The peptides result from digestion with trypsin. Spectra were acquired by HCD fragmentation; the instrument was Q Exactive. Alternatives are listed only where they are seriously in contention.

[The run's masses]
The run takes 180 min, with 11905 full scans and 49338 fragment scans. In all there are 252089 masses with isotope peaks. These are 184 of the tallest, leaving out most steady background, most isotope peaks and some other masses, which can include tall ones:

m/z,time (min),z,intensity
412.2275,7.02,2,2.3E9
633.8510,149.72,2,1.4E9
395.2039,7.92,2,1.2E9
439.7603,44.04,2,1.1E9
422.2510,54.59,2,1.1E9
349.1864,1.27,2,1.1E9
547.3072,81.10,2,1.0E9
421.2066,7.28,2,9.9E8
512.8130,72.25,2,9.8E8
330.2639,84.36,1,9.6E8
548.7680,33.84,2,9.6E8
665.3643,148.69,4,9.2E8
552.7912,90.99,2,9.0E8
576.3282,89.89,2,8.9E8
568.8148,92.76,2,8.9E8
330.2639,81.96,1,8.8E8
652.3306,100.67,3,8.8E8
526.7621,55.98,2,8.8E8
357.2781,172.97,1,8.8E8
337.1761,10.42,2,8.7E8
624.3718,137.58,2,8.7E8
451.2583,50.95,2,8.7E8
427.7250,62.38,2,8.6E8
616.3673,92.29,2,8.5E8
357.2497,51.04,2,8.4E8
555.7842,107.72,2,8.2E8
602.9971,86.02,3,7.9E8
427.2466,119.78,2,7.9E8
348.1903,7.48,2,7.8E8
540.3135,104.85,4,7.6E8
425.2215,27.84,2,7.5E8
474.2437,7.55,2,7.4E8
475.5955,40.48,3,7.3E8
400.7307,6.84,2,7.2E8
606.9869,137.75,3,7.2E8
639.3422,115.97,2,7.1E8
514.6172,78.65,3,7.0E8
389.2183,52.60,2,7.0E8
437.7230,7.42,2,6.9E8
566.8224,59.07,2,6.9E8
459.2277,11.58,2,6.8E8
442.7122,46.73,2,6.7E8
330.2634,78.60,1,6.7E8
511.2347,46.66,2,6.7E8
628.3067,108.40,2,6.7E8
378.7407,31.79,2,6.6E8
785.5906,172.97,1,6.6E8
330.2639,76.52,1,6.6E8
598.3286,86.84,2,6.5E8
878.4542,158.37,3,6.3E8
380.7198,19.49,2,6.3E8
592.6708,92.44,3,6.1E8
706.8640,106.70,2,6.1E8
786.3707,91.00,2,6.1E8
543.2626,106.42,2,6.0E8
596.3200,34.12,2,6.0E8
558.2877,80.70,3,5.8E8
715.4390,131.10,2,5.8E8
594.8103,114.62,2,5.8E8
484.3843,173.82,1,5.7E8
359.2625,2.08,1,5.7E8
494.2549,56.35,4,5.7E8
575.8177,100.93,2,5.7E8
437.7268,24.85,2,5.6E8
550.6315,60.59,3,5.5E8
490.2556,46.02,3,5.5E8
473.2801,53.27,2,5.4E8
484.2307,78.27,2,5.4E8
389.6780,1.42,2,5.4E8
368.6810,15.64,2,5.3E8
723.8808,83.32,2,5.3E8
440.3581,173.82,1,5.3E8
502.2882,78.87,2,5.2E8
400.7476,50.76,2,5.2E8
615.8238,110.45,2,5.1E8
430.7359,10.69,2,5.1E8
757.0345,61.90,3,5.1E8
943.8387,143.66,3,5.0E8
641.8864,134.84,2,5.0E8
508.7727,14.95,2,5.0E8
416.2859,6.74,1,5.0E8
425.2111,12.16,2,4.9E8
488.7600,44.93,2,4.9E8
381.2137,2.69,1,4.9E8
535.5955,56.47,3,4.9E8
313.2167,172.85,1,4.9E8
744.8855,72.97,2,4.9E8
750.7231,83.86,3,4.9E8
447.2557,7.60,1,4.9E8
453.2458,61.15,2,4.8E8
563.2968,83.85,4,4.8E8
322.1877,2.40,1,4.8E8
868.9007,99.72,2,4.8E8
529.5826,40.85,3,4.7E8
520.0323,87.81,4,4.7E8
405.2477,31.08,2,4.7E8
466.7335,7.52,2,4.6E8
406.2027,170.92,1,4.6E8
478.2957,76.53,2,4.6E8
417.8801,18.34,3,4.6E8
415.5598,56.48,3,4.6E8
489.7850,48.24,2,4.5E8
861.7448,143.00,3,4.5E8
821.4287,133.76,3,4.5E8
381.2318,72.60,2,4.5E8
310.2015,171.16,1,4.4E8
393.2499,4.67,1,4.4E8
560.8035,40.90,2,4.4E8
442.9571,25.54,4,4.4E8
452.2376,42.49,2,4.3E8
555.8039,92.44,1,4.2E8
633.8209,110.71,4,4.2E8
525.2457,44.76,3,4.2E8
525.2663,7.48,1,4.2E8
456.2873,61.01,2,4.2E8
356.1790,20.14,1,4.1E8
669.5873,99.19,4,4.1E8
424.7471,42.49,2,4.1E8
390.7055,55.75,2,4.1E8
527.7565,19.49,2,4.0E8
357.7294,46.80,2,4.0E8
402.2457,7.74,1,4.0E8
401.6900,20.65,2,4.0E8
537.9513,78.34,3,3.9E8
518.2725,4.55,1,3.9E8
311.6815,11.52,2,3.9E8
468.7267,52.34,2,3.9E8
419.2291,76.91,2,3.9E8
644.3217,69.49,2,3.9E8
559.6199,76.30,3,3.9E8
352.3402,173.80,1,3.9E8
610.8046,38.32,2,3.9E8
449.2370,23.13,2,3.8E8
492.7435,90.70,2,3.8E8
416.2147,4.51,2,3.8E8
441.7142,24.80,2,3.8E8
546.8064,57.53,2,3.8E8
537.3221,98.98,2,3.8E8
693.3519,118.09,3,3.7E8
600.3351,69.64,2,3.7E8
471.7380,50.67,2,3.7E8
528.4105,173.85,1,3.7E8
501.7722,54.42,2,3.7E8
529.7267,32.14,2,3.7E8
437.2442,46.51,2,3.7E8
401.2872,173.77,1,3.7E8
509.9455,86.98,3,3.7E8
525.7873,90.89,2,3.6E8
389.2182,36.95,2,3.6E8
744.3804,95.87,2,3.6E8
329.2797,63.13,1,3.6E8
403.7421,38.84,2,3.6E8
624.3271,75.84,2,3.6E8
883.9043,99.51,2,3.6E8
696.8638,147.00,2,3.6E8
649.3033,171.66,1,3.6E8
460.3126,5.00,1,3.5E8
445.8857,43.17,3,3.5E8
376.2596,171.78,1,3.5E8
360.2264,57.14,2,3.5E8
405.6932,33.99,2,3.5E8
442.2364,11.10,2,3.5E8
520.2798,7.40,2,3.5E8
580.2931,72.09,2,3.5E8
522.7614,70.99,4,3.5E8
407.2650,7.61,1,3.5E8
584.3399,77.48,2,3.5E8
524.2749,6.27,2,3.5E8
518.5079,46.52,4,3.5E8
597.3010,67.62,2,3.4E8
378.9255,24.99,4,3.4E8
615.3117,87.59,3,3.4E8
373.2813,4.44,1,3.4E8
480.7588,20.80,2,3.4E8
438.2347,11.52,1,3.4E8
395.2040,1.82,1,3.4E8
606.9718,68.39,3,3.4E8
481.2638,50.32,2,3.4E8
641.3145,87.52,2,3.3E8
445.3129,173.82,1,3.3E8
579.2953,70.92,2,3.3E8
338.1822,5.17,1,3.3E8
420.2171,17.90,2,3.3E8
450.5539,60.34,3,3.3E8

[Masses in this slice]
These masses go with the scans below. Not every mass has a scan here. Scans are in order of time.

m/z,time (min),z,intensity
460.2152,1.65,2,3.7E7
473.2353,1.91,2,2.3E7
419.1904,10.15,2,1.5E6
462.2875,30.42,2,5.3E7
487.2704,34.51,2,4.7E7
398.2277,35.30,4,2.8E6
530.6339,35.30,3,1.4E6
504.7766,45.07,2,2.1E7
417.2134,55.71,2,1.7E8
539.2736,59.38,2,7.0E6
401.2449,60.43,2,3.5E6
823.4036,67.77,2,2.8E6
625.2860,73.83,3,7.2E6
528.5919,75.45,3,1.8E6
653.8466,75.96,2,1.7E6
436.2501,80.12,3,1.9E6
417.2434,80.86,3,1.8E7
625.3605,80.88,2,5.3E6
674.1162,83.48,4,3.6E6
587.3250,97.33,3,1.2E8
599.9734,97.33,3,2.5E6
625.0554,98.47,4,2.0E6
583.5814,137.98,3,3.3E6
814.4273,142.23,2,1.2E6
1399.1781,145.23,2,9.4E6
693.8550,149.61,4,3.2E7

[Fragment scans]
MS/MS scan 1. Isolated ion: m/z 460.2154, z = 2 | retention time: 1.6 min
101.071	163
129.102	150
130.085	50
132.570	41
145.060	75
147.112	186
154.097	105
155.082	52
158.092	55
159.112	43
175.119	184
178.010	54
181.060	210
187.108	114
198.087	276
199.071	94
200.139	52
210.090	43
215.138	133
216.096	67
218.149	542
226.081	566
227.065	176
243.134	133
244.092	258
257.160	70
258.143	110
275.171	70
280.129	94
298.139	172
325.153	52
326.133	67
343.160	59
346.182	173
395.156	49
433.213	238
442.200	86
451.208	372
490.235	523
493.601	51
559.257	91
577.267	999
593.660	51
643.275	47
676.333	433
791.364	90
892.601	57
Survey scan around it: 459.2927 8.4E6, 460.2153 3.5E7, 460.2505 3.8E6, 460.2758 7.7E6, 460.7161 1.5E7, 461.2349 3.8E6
Assignment: QDVSGSGNR
Certainty: confident, 99%
Other possibilities: n/a
Interpreted peaks:
a1	101.071
internal SG	145.060
y1-NH3	158.092
internal VS-CO	159.112
y1	175.119
internal VS	187.108
a2	216.096
b2-H2O	226.081
b2-NH3	227.065
b2	244.092
y6-H2O 2+	280.129
b3-H2O	325.153
b3-NH3	326.133
b3	343.160
y3	346.182
y4	433.213
precursor-H2O 2+	451.208
y5	490.235
y6-H2O	559.257
y6	577.267
y7	676.333
y8	791.364

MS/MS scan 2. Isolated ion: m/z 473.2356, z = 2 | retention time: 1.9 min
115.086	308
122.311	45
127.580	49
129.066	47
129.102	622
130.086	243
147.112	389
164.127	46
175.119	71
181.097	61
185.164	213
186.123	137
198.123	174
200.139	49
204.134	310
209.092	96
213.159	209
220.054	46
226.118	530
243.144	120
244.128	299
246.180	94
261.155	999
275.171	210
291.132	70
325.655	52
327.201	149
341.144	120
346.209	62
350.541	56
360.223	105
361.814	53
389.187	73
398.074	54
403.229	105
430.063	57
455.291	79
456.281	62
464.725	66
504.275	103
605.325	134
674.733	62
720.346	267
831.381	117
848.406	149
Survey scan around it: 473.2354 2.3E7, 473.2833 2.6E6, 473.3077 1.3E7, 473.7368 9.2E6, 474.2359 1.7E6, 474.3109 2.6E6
Assignment: PQDTTGAAGK
Certainty: confident, 99%
Other possibilities: n/a
Interpreted peaks:
internal GA	129.066
y1-H2O	129.102
y1-NH3	130.086
y1	147.112
y2-H2O	186.123
a2	198.123
y2	204.134
b2-NH3	209.092
b2	226.118
y6-NH3 2+	244.128
y3	275.171
b3	341.144
y4	346.209
y5	403.229
precursor-NH3 2+	464.725
y6	504.275
y7	605.325
y8	720.346
y9-NH3	831.381
y9	848.406

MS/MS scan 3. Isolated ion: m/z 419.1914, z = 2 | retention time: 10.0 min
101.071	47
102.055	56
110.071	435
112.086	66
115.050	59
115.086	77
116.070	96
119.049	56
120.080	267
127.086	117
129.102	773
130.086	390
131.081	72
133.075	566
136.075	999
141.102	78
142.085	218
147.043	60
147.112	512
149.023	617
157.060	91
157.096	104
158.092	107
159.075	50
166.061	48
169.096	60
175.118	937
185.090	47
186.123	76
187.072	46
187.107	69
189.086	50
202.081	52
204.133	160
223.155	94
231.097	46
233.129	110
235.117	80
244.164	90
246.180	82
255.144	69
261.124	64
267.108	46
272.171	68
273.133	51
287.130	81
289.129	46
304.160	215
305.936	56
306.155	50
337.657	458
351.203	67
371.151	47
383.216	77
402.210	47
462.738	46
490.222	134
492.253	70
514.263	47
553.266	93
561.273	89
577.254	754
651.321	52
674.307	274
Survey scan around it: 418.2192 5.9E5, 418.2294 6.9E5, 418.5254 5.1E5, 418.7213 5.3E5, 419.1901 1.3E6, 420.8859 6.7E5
Assignment: YPSGEER
Certainty: likely, 80%
Other possibilities: n/a
Interpreted peaks:
immonium E	102.055
immonium R-NH3	112.086
immonium Y	136.075
y1-NH3	158.092
y1	175.118
a2	233.129
b2	261.124
y2-NH3	287.130
y5 2+	289.129
y2	304.160
y6 2+	337.657
internal PSGE	371.151
y4	490.222
y5	577.254
y6	674.307

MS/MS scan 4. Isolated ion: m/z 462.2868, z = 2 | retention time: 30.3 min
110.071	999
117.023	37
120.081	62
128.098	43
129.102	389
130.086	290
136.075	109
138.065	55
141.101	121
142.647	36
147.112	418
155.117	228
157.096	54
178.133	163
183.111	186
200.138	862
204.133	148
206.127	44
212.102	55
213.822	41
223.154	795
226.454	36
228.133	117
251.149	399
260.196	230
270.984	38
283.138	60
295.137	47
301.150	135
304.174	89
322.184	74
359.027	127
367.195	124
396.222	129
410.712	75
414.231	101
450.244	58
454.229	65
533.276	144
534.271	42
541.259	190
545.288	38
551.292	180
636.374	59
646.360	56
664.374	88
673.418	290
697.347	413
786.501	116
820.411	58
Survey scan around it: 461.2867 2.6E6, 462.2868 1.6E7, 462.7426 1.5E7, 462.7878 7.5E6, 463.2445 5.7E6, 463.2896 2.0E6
Assignment: HIAQTLLK
Certainty: confident, 99%
Other possibilities: n/a
Interpreted peaks:
immonium H	110.071
y1-H2O	129.102
y1-NH3	130.086
y1	147.112
a2	223.154
b2	251.149
y2	260.196
internal AQT-H2O	283.138
internal AQT	301.150
b3-H2O	304.174
b3	322.184
internal IAQT	414.231
b4	450.244
b5-H2O	533.276
b5-NH3	534.271
b5	551.292
a6	636.374
b6-H2O	646.360
b6	664.374
y6	673.418
y7	786.501

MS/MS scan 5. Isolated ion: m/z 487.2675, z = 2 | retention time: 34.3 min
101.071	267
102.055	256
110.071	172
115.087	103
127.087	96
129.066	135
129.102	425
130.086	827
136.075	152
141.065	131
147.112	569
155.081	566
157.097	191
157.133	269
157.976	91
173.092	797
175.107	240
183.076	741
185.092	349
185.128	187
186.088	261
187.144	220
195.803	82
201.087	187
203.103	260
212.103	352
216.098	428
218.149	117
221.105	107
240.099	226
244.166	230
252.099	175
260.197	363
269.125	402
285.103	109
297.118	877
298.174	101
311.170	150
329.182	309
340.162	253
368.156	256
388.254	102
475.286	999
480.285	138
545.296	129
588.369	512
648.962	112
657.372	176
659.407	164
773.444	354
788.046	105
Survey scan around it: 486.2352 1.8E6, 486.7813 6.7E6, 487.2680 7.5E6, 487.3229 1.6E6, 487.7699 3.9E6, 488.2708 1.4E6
Assignment: EAGGALSQIK
Certainty: confident, 99%
Other possibilities: n/a
Interpreted peaks:
immonium Q	101.071
a1	102.055
internal AG	129.066
y1-H2O	129.102
y1-NH3	130.086
y1	147.112
internal AL-CO	157.133
a2	173.092
b2-H2O	183.076
internal AL	185.128
internal AGG	186.088
b2	201.087
internal SQ	216.098
b3-H2O	240.099
y2	260.197
b4-H2O	297.118
internal LSQ-H2O	311.170
internal LSQ	329.182
b5-H2O	368.156
y3	388.254
y4	475.286
y5	588.369
y6	659.407
y8	773.444

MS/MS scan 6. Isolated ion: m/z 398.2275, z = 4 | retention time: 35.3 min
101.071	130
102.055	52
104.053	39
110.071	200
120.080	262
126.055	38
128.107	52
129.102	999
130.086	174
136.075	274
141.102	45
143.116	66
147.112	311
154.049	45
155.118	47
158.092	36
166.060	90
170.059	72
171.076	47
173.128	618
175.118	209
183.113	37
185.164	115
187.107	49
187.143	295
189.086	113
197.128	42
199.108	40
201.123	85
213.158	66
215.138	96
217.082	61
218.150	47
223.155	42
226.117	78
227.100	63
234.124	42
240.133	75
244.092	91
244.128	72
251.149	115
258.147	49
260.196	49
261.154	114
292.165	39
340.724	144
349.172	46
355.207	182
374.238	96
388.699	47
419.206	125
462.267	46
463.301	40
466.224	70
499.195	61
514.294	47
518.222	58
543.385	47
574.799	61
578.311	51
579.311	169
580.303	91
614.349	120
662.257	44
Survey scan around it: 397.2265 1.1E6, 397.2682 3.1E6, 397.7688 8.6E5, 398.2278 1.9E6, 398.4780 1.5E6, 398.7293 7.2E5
Assignment: TVIKDQYKPEIQK
Certainty: probable, 90%
Other possibilities: n/a
Interpreted peaks:
immonium Q	101.071
immonium E	102.055
y1-H2O	129.102
y1-NH3	130.086
immonium Y	136.075
y1	147.112
a2	173.128
b2-H2O	183.113
b2	201.123
y2-NH3	258.147
y9 2+	574.799
y5	614.349

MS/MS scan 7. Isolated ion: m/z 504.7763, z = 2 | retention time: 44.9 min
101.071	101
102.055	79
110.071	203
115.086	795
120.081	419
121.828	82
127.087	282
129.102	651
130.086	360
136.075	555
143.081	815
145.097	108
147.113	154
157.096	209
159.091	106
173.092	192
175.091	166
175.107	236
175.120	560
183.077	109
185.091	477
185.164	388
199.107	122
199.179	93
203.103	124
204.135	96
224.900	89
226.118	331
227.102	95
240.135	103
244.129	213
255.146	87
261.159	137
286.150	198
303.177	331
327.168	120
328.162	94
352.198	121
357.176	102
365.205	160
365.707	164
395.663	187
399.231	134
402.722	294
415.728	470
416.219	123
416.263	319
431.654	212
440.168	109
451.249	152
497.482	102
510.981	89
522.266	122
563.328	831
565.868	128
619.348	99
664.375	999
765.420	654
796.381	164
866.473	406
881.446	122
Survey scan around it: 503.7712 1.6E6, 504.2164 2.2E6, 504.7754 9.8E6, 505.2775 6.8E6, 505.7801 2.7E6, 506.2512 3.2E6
Assignment: AATTTFLQR
Certainty: confident, 99%
Other possibilities: n/a
Interpreted peaks:
immonium Q	101.071
a2	115.086
immonium F	120.081
b2	143.081
internal AT-CO	145.097
internal AT	173.092
internal TT-CO	175.107
y1	175.120
internal TT-H2O	185.091
internal TT	203.103
b3-H2O	226.118
b3	244.129
internal FL	261.159
y2-NH3	286.150
y2	303.177
b4-H2O	327.168
y3-NH3	399.231
y3	416.263
y4	563.328
y5	664.375
y6	765.420
y7	866.473

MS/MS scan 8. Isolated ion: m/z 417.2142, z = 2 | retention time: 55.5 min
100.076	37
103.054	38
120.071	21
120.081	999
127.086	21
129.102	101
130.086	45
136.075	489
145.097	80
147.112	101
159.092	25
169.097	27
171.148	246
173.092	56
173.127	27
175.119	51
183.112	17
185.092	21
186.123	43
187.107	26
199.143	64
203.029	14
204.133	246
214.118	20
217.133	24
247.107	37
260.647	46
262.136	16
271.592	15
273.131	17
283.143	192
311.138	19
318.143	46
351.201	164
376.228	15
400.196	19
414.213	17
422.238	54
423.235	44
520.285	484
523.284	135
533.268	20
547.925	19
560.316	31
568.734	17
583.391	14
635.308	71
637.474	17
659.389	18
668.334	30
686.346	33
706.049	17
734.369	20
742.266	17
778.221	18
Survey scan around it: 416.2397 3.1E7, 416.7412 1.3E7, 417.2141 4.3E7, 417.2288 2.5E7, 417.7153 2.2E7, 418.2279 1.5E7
Assignment: no peptide assigned

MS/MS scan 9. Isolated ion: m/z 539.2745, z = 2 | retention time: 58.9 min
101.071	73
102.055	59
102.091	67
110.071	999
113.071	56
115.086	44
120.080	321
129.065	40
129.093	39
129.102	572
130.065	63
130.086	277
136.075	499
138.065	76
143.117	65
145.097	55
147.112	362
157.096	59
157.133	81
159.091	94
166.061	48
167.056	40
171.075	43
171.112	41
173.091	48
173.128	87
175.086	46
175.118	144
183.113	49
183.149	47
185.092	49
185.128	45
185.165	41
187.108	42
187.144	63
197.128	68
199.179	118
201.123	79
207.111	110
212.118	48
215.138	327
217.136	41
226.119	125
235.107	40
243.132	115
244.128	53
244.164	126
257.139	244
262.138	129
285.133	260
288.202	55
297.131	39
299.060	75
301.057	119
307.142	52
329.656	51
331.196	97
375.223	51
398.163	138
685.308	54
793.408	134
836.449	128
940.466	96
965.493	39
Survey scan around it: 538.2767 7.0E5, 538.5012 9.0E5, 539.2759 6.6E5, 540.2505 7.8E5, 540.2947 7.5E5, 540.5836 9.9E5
Assignment: HFMLSSLDK
Certainty: confident, 99%
Other possibilities: n/a
Interpreted peaks:
immonium H	110.071
immonium F	120.080
y1-H2O	129.102
y1-NH3	130.086
y1	147.112
internal LS-CO	173.128
internal LS-H2O	183.113
internal LS	201.123
y2-H2O	244.128
a2	257.139
y2	262.138
b2	285.133
y3	375.223
b3-H2O	398.163
b6-H2O	685.308
y7	793.408

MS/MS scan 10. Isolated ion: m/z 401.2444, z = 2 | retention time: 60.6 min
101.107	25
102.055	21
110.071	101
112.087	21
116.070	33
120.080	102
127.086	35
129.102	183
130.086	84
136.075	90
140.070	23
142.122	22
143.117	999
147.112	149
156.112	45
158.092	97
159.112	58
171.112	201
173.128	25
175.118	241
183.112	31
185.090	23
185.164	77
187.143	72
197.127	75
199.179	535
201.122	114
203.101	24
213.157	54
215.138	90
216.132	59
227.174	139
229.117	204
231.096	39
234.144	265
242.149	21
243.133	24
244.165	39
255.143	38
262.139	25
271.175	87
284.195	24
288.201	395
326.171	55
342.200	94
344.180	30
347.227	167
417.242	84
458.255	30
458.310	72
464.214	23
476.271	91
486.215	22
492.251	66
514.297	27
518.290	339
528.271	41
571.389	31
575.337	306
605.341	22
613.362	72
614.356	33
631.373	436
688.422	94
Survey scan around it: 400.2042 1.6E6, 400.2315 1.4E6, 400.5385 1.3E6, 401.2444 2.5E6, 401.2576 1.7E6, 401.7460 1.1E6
Assignment: GILTEIR
Certainty: confident, 98%
Other possibilities: n/a
Interpreted peaks:
immonium E	102.055
immonium R-NH3	112.087
a2	143.117
y1-NH3	158.092
b2	171.112
y1	175.118
internal LT-CO	187.143
internal LT-H2O	197.127
internal IL-CO	199.179
internal TE-CO	203.101
internal LT	215.138
internal IL	227.174
internal TE	231.096
internal EI	243.133
y2-NH3	271.175
b3	284.195
y2	288.201
internal LTE-H2O	326.171
internal LTE	344.180
y3	417.242
y4	518.290
y5-H2O	613.362
y5	631.373

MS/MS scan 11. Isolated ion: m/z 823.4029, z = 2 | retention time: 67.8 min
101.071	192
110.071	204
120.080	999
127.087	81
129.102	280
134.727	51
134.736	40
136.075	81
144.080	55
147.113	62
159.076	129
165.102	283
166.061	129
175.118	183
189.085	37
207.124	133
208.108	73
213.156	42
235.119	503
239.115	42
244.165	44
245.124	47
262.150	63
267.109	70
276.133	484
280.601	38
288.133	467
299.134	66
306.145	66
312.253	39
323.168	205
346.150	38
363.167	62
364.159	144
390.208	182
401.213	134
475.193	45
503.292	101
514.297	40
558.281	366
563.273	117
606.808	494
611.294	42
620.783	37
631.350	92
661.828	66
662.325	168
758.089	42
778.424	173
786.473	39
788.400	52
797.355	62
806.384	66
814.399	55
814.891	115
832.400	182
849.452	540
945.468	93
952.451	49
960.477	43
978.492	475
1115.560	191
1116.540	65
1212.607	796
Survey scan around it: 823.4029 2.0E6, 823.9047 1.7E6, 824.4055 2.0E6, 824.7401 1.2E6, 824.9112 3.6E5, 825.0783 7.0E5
Assignment: ASFQPHEAFQIGASR
Certainty: confident, 99%
Other possibilities: n/a
Interpreted peaks:
immonium Q	101.071
immonium H	110.071
immonium F	120.080
b2	159.076
y1	175.118
internal PH-CO	207.124
internal PH	235.119
internal HE-CO	239.115
y2-NH3	245.124
y2	262.150
internal HE	267.109
internal FQ	276.133
b3-H2O	288.133
b3	306.145
internal PHE-H2O	346.150
internal SFQ	363.167
internal PHE	364.159
y4	390.208
y5	503.292
y10 2+	558.281
y11 2+	606.808
y6	631.350
y12-H2O 2+	661.828
y12-NH3 2+	662.325
y7	778.424
b7	797.355
precursor-H2O 2+	814.399
precursor-NH3 2+	814.891
y8	849.452
y9-H2O	960.477
y9	978.492
y10	1115.560
y11	1212.607

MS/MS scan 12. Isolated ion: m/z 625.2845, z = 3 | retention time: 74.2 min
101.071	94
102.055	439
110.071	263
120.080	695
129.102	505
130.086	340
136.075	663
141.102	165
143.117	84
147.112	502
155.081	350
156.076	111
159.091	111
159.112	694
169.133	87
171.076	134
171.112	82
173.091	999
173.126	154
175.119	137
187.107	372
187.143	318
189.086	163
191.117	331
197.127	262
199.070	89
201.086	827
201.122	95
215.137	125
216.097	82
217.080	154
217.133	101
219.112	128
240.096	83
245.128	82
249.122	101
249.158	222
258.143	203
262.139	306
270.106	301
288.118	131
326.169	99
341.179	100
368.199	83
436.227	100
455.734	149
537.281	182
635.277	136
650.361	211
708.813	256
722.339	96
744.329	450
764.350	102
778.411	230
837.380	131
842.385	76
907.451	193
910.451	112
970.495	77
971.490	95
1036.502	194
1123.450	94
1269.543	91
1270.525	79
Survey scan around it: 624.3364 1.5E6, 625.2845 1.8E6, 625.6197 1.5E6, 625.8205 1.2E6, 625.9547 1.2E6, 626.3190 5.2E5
Assignment: AESVAFEDDYRESLDK
Certainty: confident, 99%
Other possibilities: n/a
Interpreted peaks:
immonium E	102.055
immonium F	120.080
y1-H2O	129.102
y1-NH3	130.086
immonium Y	136.075
internal VA-CO	143.117
y1	147.112
internal SV-CO	159.112
internal VA	171.112
a2	173.091
internal SL-CO	173.126
internal SV	187.107
internal ES-CO	189.086
internal AF-CO	191.117
internal ES-H2O	199.070
b2	201.086
internal SL	201.122
internal ES	217.080
internal AF	219.112
internal SVA	258.143
y2	262.139
b3-H2O	270.106
b3	288.118
y7 2+	455.734
y10 2+	635.277
y11 2+	708.813
y12 2+	744.329
y14 2+	837.380
y7	910.451
y10	1269.543

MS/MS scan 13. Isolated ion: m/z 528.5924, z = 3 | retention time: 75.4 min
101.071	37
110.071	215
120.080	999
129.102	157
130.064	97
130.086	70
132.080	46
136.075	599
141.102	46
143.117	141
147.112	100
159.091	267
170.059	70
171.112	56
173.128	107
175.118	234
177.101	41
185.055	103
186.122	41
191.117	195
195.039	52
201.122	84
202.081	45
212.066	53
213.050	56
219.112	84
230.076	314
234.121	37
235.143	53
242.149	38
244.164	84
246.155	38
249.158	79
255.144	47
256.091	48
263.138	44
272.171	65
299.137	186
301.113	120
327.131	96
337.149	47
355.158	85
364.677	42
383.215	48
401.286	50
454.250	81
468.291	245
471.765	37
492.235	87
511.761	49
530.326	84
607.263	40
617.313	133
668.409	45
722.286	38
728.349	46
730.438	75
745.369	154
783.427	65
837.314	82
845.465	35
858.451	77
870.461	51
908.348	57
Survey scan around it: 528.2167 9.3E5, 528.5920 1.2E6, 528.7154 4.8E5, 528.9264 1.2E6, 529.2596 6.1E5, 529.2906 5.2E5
Assignment: DNAVYYIQYAHAR
Certainty: confident, 99%
Other possibilities: n/a
Interpreted peaks:
immonium Q	101.071
immonium H	110.071
immonium Y	136.075
y1	175.118
a2	202.081
b2-H2O	212.066
b2-NH3	213.050
b2	230.076
y2	246.155
b3	301.113
y6-NH3 2+	364.677
y3	383.215
y4	454.250
y5	617.313
y6-NH3	728.349
y6	745.369
y7	858.451
Probably co-isolated: FADDDWMR, charge 2, m/z 528.22; its peaks: b2 219.112, y3 492.235, y4 607.263, y5 722.286, y6 837.314, y7 908.348

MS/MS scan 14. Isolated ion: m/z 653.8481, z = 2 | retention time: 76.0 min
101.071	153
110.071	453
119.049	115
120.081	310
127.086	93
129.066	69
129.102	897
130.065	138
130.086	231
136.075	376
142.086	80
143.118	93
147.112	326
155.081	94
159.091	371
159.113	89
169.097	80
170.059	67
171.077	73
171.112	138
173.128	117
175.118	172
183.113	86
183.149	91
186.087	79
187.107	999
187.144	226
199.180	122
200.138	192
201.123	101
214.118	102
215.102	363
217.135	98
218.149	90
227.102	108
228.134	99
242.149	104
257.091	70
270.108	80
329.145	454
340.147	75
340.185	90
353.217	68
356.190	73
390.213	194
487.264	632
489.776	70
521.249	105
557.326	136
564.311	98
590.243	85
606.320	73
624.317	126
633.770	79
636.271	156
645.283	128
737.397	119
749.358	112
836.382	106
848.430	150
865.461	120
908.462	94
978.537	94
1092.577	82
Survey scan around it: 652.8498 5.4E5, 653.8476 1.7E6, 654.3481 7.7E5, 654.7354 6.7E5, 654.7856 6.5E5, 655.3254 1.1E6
Assignment: DVNLQIHPGWK
Certainty: confident, 99%
Other possibilities: n/a
Interpreted peaks:
immonium Q	101.071
immonium H	110.071
internal PG-CO	127.086
y1-H2O	129.102
y1-NH3	130.086
y1	147.112
internal PG	155.081
immonium W	159.091
a2	187.107
internal NL-CO	200.138
internal VN	214.118
b2	215.102
internal NL	228.134
internal LQ	242.149
b3	329.145
internal NLQ	356.190
y3	390.213
y4	487.264
y8 2+	489.776
y5	624.317
y6	737.397
y7-NH3	848.430
y7	865.461
y8	978.537
y9	1092.577

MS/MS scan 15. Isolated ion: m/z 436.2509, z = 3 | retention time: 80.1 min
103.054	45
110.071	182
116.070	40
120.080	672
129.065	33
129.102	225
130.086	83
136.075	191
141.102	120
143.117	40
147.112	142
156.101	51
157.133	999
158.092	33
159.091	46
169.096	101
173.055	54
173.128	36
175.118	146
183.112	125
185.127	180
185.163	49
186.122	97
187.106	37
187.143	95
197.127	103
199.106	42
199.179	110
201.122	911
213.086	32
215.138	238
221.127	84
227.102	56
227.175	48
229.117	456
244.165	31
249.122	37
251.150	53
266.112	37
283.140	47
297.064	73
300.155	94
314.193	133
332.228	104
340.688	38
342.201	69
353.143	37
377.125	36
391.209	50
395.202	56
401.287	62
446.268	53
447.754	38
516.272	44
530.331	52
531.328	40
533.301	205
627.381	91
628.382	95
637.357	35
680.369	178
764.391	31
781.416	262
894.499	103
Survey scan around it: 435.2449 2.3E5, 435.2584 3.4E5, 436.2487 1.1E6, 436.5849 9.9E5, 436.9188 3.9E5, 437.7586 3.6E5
Assignment: ALDILTFSNK[Carbamidomethyl]K
Certainty: probable, 90%
Other possibilities: n/a
Interpreted peaks:
immonium F	120.080
y1-H2O	129.102
y1-NH3	130.086
y1	147.112
a2	157.133
b2	185.127
internal LT-CO	187.143
internal LT-H2O	197.127
internal IL-CO	199.179
internal LD-CO	201.122
internal LT	215.138
internal TF-CO	221.127
internal IL	227.175
internal LD	229.117
internal TF	249.122
b3	300.155
y2	332.228
y5 2+	340.688
internal LDI	342.201
y6 2+	391.209
y3	446.268
y7 2+	447.754
y4-NH3	516.272
y4	533.301
y5	680.369
y6-NH3	764.391
y6	781.416
y7	894.499

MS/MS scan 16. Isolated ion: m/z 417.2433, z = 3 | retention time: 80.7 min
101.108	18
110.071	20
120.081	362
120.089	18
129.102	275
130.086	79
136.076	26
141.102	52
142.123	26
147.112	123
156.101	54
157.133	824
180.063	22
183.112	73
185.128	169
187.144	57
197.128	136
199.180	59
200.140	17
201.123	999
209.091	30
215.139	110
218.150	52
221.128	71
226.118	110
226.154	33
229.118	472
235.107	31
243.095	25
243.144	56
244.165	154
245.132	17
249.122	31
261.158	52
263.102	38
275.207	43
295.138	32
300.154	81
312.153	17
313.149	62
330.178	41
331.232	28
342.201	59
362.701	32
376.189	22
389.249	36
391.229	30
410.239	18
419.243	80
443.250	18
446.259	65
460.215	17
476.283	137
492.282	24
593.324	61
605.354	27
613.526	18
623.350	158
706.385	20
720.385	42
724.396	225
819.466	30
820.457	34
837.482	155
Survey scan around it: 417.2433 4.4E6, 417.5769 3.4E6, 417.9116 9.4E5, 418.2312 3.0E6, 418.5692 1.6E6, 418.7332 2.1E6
Against scan 15, this peptide measures about 57.02 Da lighter. The peaks in common include that scan's b2, b3 and y1. Moved by the same mass: scan 15's y2 to 275.207, y3 to 389.249, y4 to 476.283, y5 to 623.350, y6 to 724.396.
Assignment: ALDILTFSNKK
Certainty: confident, 99%
Other possibilities: n/a
Interpreted peaks:
immonium K	101.108
immonium F	120.081
y1-H2O	129.102
y1-NH3	130.086
y1	147.112
a2	157.133
b2	185.128
internal LT-CO	187.144
internal LT-H2O	197.128
internal LD-CO	201.123
internal LT	215.139
internal TF-CO	221.128
internal LD	229.118
internal FS	235.107
internal NK	243.144
internal TF	249.122
y2	275.207
b3	300.154
internal SNK	330.178
internal LDI	342.201
y6 2+	362.701
y3	389.249
y7-H2O 2+	410.239
y7 2+	419.243
internal DILT	443.250
y4	476.283
y5	623.350
y6-H2O	706.385
y6	724.396
y7-H2O	819.466
y7-NH3	820.457
y7	837.482

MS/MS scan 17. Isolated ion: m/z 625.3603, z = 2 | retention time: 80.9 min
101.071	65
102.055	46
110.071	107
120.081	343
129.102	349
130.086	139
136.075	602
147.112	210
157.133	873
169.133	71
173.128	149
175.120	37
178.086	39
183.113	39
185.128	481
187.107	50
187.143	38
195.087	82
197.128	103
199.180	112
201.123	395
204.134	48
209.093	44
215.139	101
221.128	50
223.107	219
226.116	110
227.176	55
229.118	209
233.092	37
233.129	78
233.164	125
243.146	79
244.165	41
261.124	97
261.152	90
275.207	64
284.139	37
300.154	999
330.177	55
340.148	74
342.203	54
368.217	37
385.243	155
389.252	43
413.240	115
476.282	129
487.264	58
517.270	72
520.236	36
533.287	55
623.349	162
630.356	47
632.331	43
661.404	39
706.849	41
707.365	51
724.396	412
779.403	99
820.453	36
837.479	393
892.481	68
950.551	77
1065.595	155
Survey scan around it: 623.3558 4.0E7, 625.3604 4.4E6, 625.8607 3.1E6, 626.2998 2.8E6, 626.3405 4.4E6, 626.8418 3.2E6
Same neutral mass as scan 16, at another charge and at about the same time. Recurring here: scan 16's b3, y1, y2, y3, y4, y5, y6 and y7.
Assignment: ALDILTFSNKK
Certainty: confident, 99%
Other possibilities: n/a
Interpreted peaks:
immonium F	120.081
y1-H2O	129.102
y1-NH3	130.086
y1	147.112
a2	157.133
b2	185.128
internal LT-CO	187.143
internal LT-H2O	197.128
internal IL-CO	199.180
internal LD-CO	201.123
internal LT	215.139
internal IL	227.176
internal LD	229.118
internal NK	243.146
y2	275.207
b3	300.154
internal SNK	330.177
internal LDI	342.203
a4	385.243
y3	389.252
b4	413.240
y4	476.282
y5	623.349
y6-NH3	707.365
y6	724.396
y7-NH3	820.453
y7	837.479
y9	1065.595

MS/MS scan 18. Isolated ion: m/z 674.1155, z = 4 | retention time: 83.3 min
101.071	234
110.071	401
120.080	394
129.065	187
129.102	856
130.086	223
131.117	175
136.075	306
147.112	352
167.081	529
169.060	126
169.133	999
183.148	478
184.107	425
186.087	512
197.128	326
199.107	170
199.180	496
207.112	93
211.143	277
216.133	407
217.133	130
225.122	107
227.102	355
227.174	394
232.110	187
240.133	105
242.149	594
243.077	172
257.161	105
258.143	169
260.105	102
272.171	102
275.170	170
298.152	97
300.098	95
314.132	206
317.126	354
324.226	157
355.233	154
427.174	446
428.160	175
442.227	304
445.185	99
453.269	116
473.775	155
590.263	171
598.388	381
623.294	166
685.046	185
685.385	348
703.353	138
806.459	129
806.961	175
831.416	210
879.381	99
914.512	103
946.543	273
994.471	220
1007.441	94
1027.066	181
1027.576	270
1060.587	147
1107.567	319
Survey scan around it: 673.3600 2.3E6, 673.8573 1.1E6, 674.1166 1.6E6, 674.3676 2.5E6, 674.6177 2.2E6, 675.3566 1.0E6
Assignment: QMGQPVPESKPILEVNPNHPLIQK
Certainty: probable, 90%
Other possibilities: n/a
Interpreted peaks:
a1	101.071
immonium H	110.071
y1-H2O	129.102
y1-NH3	130.086
y1	147.112
a2	232.110
b2-NH3	243.077
y2-H2O	257.161
y2-NH3	258.143
b2	260.105
y2	275.170
b3-NH3	300.098
internal PES	314.132
b3	317.126
internal PIL	324.226
internal LIQ	355.233
b4-H2O	427.174
b4-NH3	428.160
internal PESK	442.227
b4	445.185
internal PILE	453.269
y8 2+	473.775
y5	598.388
b6-H2O	623.294
y18 3+	685.046
y18 3+ 13C	685.385
y14 2+	806.459
y14 2+ 13C	806.961
y8	946.543
y18 2+	1027.066
y18 2+ 13C	1027.576
y9	1060.587

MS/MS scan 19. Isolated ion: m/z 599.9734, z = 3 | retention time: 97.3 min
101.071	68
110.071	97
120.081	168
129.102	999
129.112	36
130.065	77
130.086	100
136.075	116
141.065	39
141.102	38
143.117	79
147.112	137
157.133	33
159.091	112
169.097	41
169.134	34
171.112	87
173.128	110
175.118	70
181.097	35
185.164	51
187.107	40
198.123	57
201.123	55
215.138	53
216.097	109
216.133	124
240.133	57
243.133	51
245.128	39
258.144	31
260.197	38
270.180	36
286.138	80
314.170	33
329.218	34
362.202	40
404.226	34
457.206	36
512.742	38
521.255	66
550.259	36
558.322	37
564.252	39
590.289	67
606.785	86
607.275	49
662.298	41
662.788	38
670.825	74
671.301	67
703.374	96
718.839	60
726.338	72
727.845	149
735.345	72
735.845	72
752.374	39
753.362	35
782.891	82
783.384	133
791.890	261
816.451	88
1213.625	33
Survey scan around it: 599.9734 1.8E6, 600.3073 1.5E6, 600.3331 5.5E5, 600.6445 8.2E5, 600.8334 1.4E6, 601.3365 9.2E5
Assignment: SKLEALDNAFLPVSQK with a calcium ion in place of two protons (+37.947 Da); the site is not settled
Certainty: possible, 40%
Other possibilities: n/a
Interpreted peaks:
immonium Q	101.071
immonium F	120.081
y1-H2O	129.102
y1-NH3	130.086
y1	147.112
b2-H2O	198.123
b2	216.133
y2-NH3	258.144
internal LEA	314.170
b3	329.218
y3	362.202
y5	558.322
b10 2+	564.252
y12 2+	670.825
y13-H2O 2+	726.338
y13 2+	735.345
y13 2+ 13C	735.845
b14-H2O 2+	753.362
y14-H2O 2+	782.891
y14 2+	791.890

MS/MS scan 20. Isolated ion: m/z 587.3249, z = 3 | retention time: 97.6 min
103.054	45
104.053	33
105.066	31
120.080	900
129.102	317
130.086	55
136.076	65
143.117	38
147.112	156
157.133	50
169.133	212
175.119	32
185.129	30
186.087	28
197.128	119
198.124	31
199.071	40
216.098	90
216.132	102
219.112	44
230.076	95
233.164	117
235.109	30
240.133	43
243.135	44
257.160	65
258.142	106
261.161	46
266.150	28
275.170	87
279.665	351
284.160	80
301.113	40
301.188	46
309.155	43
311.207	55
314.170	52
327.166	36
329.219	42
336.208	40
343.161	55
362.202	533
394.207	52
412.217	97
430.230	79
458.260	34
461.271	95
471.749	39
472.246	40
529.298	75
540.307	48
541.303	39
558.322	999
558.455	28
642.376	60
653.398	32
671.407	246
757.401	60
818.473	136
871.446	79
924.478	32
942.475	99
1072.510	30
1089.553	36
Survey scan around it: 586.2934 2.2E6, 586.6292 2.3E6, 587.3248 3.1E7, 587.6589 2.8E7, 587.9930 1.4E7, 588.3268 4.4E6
Assignment: SKLEALDNAFLPVSQK
Certainty: confident, 99%
Other possibilities: n/a
Interpreted peaks:
immonium F	120.080
y1-H2O	129.102
y1-NH3	130.086
y1	147.112
internal AL-CO	157.133
internal PV-CO	169.133
internal AL	185.129
internal NA	186.087
internal PV	197.128
b2-H2O	198.124
internal SQ	216.098
b2	216.132
internal AF	219.112
internal DN	230.076
internal FL-CO	233.164
internal LE	243.135
y2-H2O	257.160
y2-NH3	258.142
internal FL	261.161
internal PVS-H2O	266.150
y2	275.170
y5 2+	279.665
internal PVS	284.160
internal DNA	301.113
b3-H2O	311.207
internal LEA	314.170
b3	329.219
y6 2+	336.208
internal LDN	343.161
y3	362.202
internal PVSQ	412.217
b4	458.260
y4	461.271
b9 2+	471.749
b5	529.298
y5-H2O	540.307
y5-NH3	541.303
y5	558.322
b6	642.376
y6-H2O	653.398
y6	671.407
b7	757.401
y7	818.473
b8	871.446
b9-H2O	924.478
b9	942.475
b10-NH3	1072.510
b10	1089.553

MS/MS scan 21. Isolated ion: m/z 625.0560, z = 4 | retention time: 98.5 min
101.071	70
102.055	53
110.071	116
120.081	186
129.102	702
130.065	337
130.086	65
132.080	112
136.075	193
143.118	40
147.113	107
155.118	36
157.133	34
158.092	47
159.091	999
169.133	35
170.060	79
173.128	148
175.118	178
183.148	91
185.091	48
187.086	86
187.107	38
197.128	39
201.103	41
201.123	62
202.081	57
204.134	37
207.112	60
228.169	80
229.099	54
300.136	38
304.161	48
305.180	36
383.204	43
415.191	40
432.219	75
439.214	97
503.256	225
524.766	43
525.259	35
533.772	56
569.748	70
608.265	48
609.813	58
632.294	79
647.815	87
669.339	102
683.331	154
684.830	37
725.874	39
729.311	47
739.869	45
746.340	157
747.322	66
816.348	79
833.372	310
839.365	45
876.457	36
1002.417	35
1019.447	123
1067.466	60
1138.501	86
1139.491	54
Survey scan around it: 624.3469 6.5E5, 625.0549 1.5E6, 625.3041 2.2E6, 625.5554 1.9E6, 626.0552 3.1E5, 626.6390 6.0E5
Assignment: KVPSLEHGMSPMAIWSNEAQER
Certainty: confident, 99%
Other possibilities: n/a
Interpreted peaks:
immonium Q	101.071
immonium E	102.055
immonium H	110.071
y1-NH3	158.092
immonium W	159.091
internal VP-CO	169.133
internal SL-CO	173.128
y1	175.118
internal PS	185.091
internal VP	197.128
internal PM-CO	201.103
internal SL	201.123
internal SN	202.081
b2	228.169
internal PM	229.099
internal PMA	300.136
y2	304.161
y3-NH3	415.191
y3	432.219
y4	503.256
b10-H2O 2+	524.766
b10-NH3 2+	525.259
b10 2+	533.772
y5	632.294
b12 2+	647.815
b13 2+	683.331
y6-NH3	729.311
b14 2+	739.869
y6	746.340
y7-NH3	816.348
y7	833.372
y8-NH3	1002.417
y8	1019.447

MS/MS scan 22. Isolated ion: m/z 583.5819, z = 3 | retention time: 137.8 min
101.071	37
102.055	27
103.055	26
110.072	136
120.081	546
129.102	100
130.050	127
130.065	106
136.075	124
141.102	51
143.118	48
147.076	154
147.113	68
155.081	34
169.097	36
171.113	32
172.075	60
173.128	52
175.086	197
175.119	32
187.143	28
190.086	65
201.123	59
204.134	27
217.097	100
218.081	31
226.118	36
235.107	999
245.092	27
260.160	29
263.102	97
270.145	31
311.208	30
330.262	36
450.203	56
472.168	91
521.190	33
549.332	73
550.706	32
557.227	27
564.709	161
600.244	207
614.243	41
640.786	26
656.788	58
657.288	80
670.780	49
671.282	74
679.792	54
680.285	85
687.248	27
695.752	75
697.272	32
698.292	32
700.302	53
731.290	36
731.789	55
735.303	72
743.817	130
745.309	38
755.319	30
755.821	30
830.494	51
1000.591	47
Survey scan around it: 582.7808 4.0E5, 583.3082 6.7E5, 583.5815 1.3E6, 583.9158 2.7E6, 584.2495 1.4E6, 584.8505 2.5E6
Assignment: DFSSIMAHYDANVLQ, carrying a potassium ion in place of a proton (+37.956 Da) at an undetermined site
Certainty: probable, 90%
Other possibilities: n/a
Interpreted peaks:
immonium Q	101.071
immonium H	110.072
immonium F	120.081
y1-NH3	130.050
immonium Y	136.075
y1	147.076
internal SI-CO	173.128
internal SI	201.123
a2	235.107
b2-H2O	245.092
y2	260.160
b2	263.102
y10 2+	600.244
y11 2+	656.788
y11 2+ 13C	657.288
b12-NH3 2+	687.248
b12 2+	695.752
y12 2+	700.302
y13-NH3 2+	735.303
y13 2+	743.817

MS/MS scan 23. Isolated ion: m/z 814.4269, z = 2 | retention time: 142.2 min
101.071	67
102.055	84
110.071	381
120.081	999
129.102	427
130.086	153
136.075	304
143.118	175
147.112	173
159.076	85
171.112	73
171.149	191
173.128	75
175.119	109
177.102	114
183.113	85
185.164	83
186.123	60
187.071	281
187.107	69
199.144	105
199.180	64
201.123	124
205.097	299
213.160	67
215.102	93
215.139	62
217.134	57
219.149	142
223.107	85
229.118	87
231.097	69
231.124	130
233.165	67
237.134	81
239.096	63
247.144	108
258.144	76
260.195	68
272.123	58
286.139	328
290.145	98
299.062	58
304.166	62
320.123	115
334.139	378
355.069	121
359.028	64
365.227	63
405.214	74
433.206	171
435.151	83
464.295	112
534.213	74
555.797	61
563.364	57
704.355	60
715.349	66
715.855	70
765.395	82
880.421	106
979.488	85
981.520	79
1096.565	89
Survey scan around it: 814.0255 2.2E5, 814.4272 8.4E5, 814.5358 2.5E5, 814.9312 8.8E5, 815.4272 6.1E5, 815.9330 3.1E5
Assignment: unidentified

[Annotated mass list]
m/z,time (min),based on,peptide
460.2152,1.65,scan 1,QDVSGSGNR
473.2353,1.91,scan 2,PQDTTGAAGK
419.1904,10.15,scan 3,YPSGEER (uncertain)
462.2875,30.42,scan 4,HIAQTLLK
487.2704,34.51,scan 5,EAGGALSQIK
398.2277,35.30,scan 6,TVIKDQYKPEIQK
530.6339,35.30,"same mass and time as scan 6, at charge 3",TVIKDQYKPEIQK
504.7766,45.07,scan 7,AATTTFLQR
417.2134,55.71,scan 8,unassigned
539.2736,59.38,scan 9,HFMLSSLDK
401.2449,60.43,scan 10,GILTEIR
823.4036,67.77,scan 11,ASFQPHEAFQIGASR
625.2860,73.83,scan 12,AESVAFEDDYRESLDK
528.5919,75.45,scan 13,DNAVYYIQYAHAR
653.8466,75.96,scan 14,DVNLQIHPGWK
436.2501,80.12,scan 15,ALDILTFSNK[Carbamidomethyl]K
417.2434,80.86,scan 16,ALDILTFSNKK
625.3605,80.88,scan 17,ALDILTFSNKK
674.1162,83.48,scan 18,QMGQPVPESKPILEVNPNHPLIQK
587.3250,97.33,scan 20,SKLEALDNAFLPVSQK
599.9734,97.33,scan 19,"SKLEALDNAFLPVSQK, carrying a calcium ion in place of two protons (+37.947 Da) at an undetermined site (only a guess)"
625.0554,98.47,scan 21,KVPSLEHGMSPMAIWSNEAQER
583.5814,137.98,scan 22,"DFSSIMAHYDANVLQ plus a potassium ion in place of a proton (+37.956 Da), site not determined"
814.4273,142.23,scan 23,unassigned
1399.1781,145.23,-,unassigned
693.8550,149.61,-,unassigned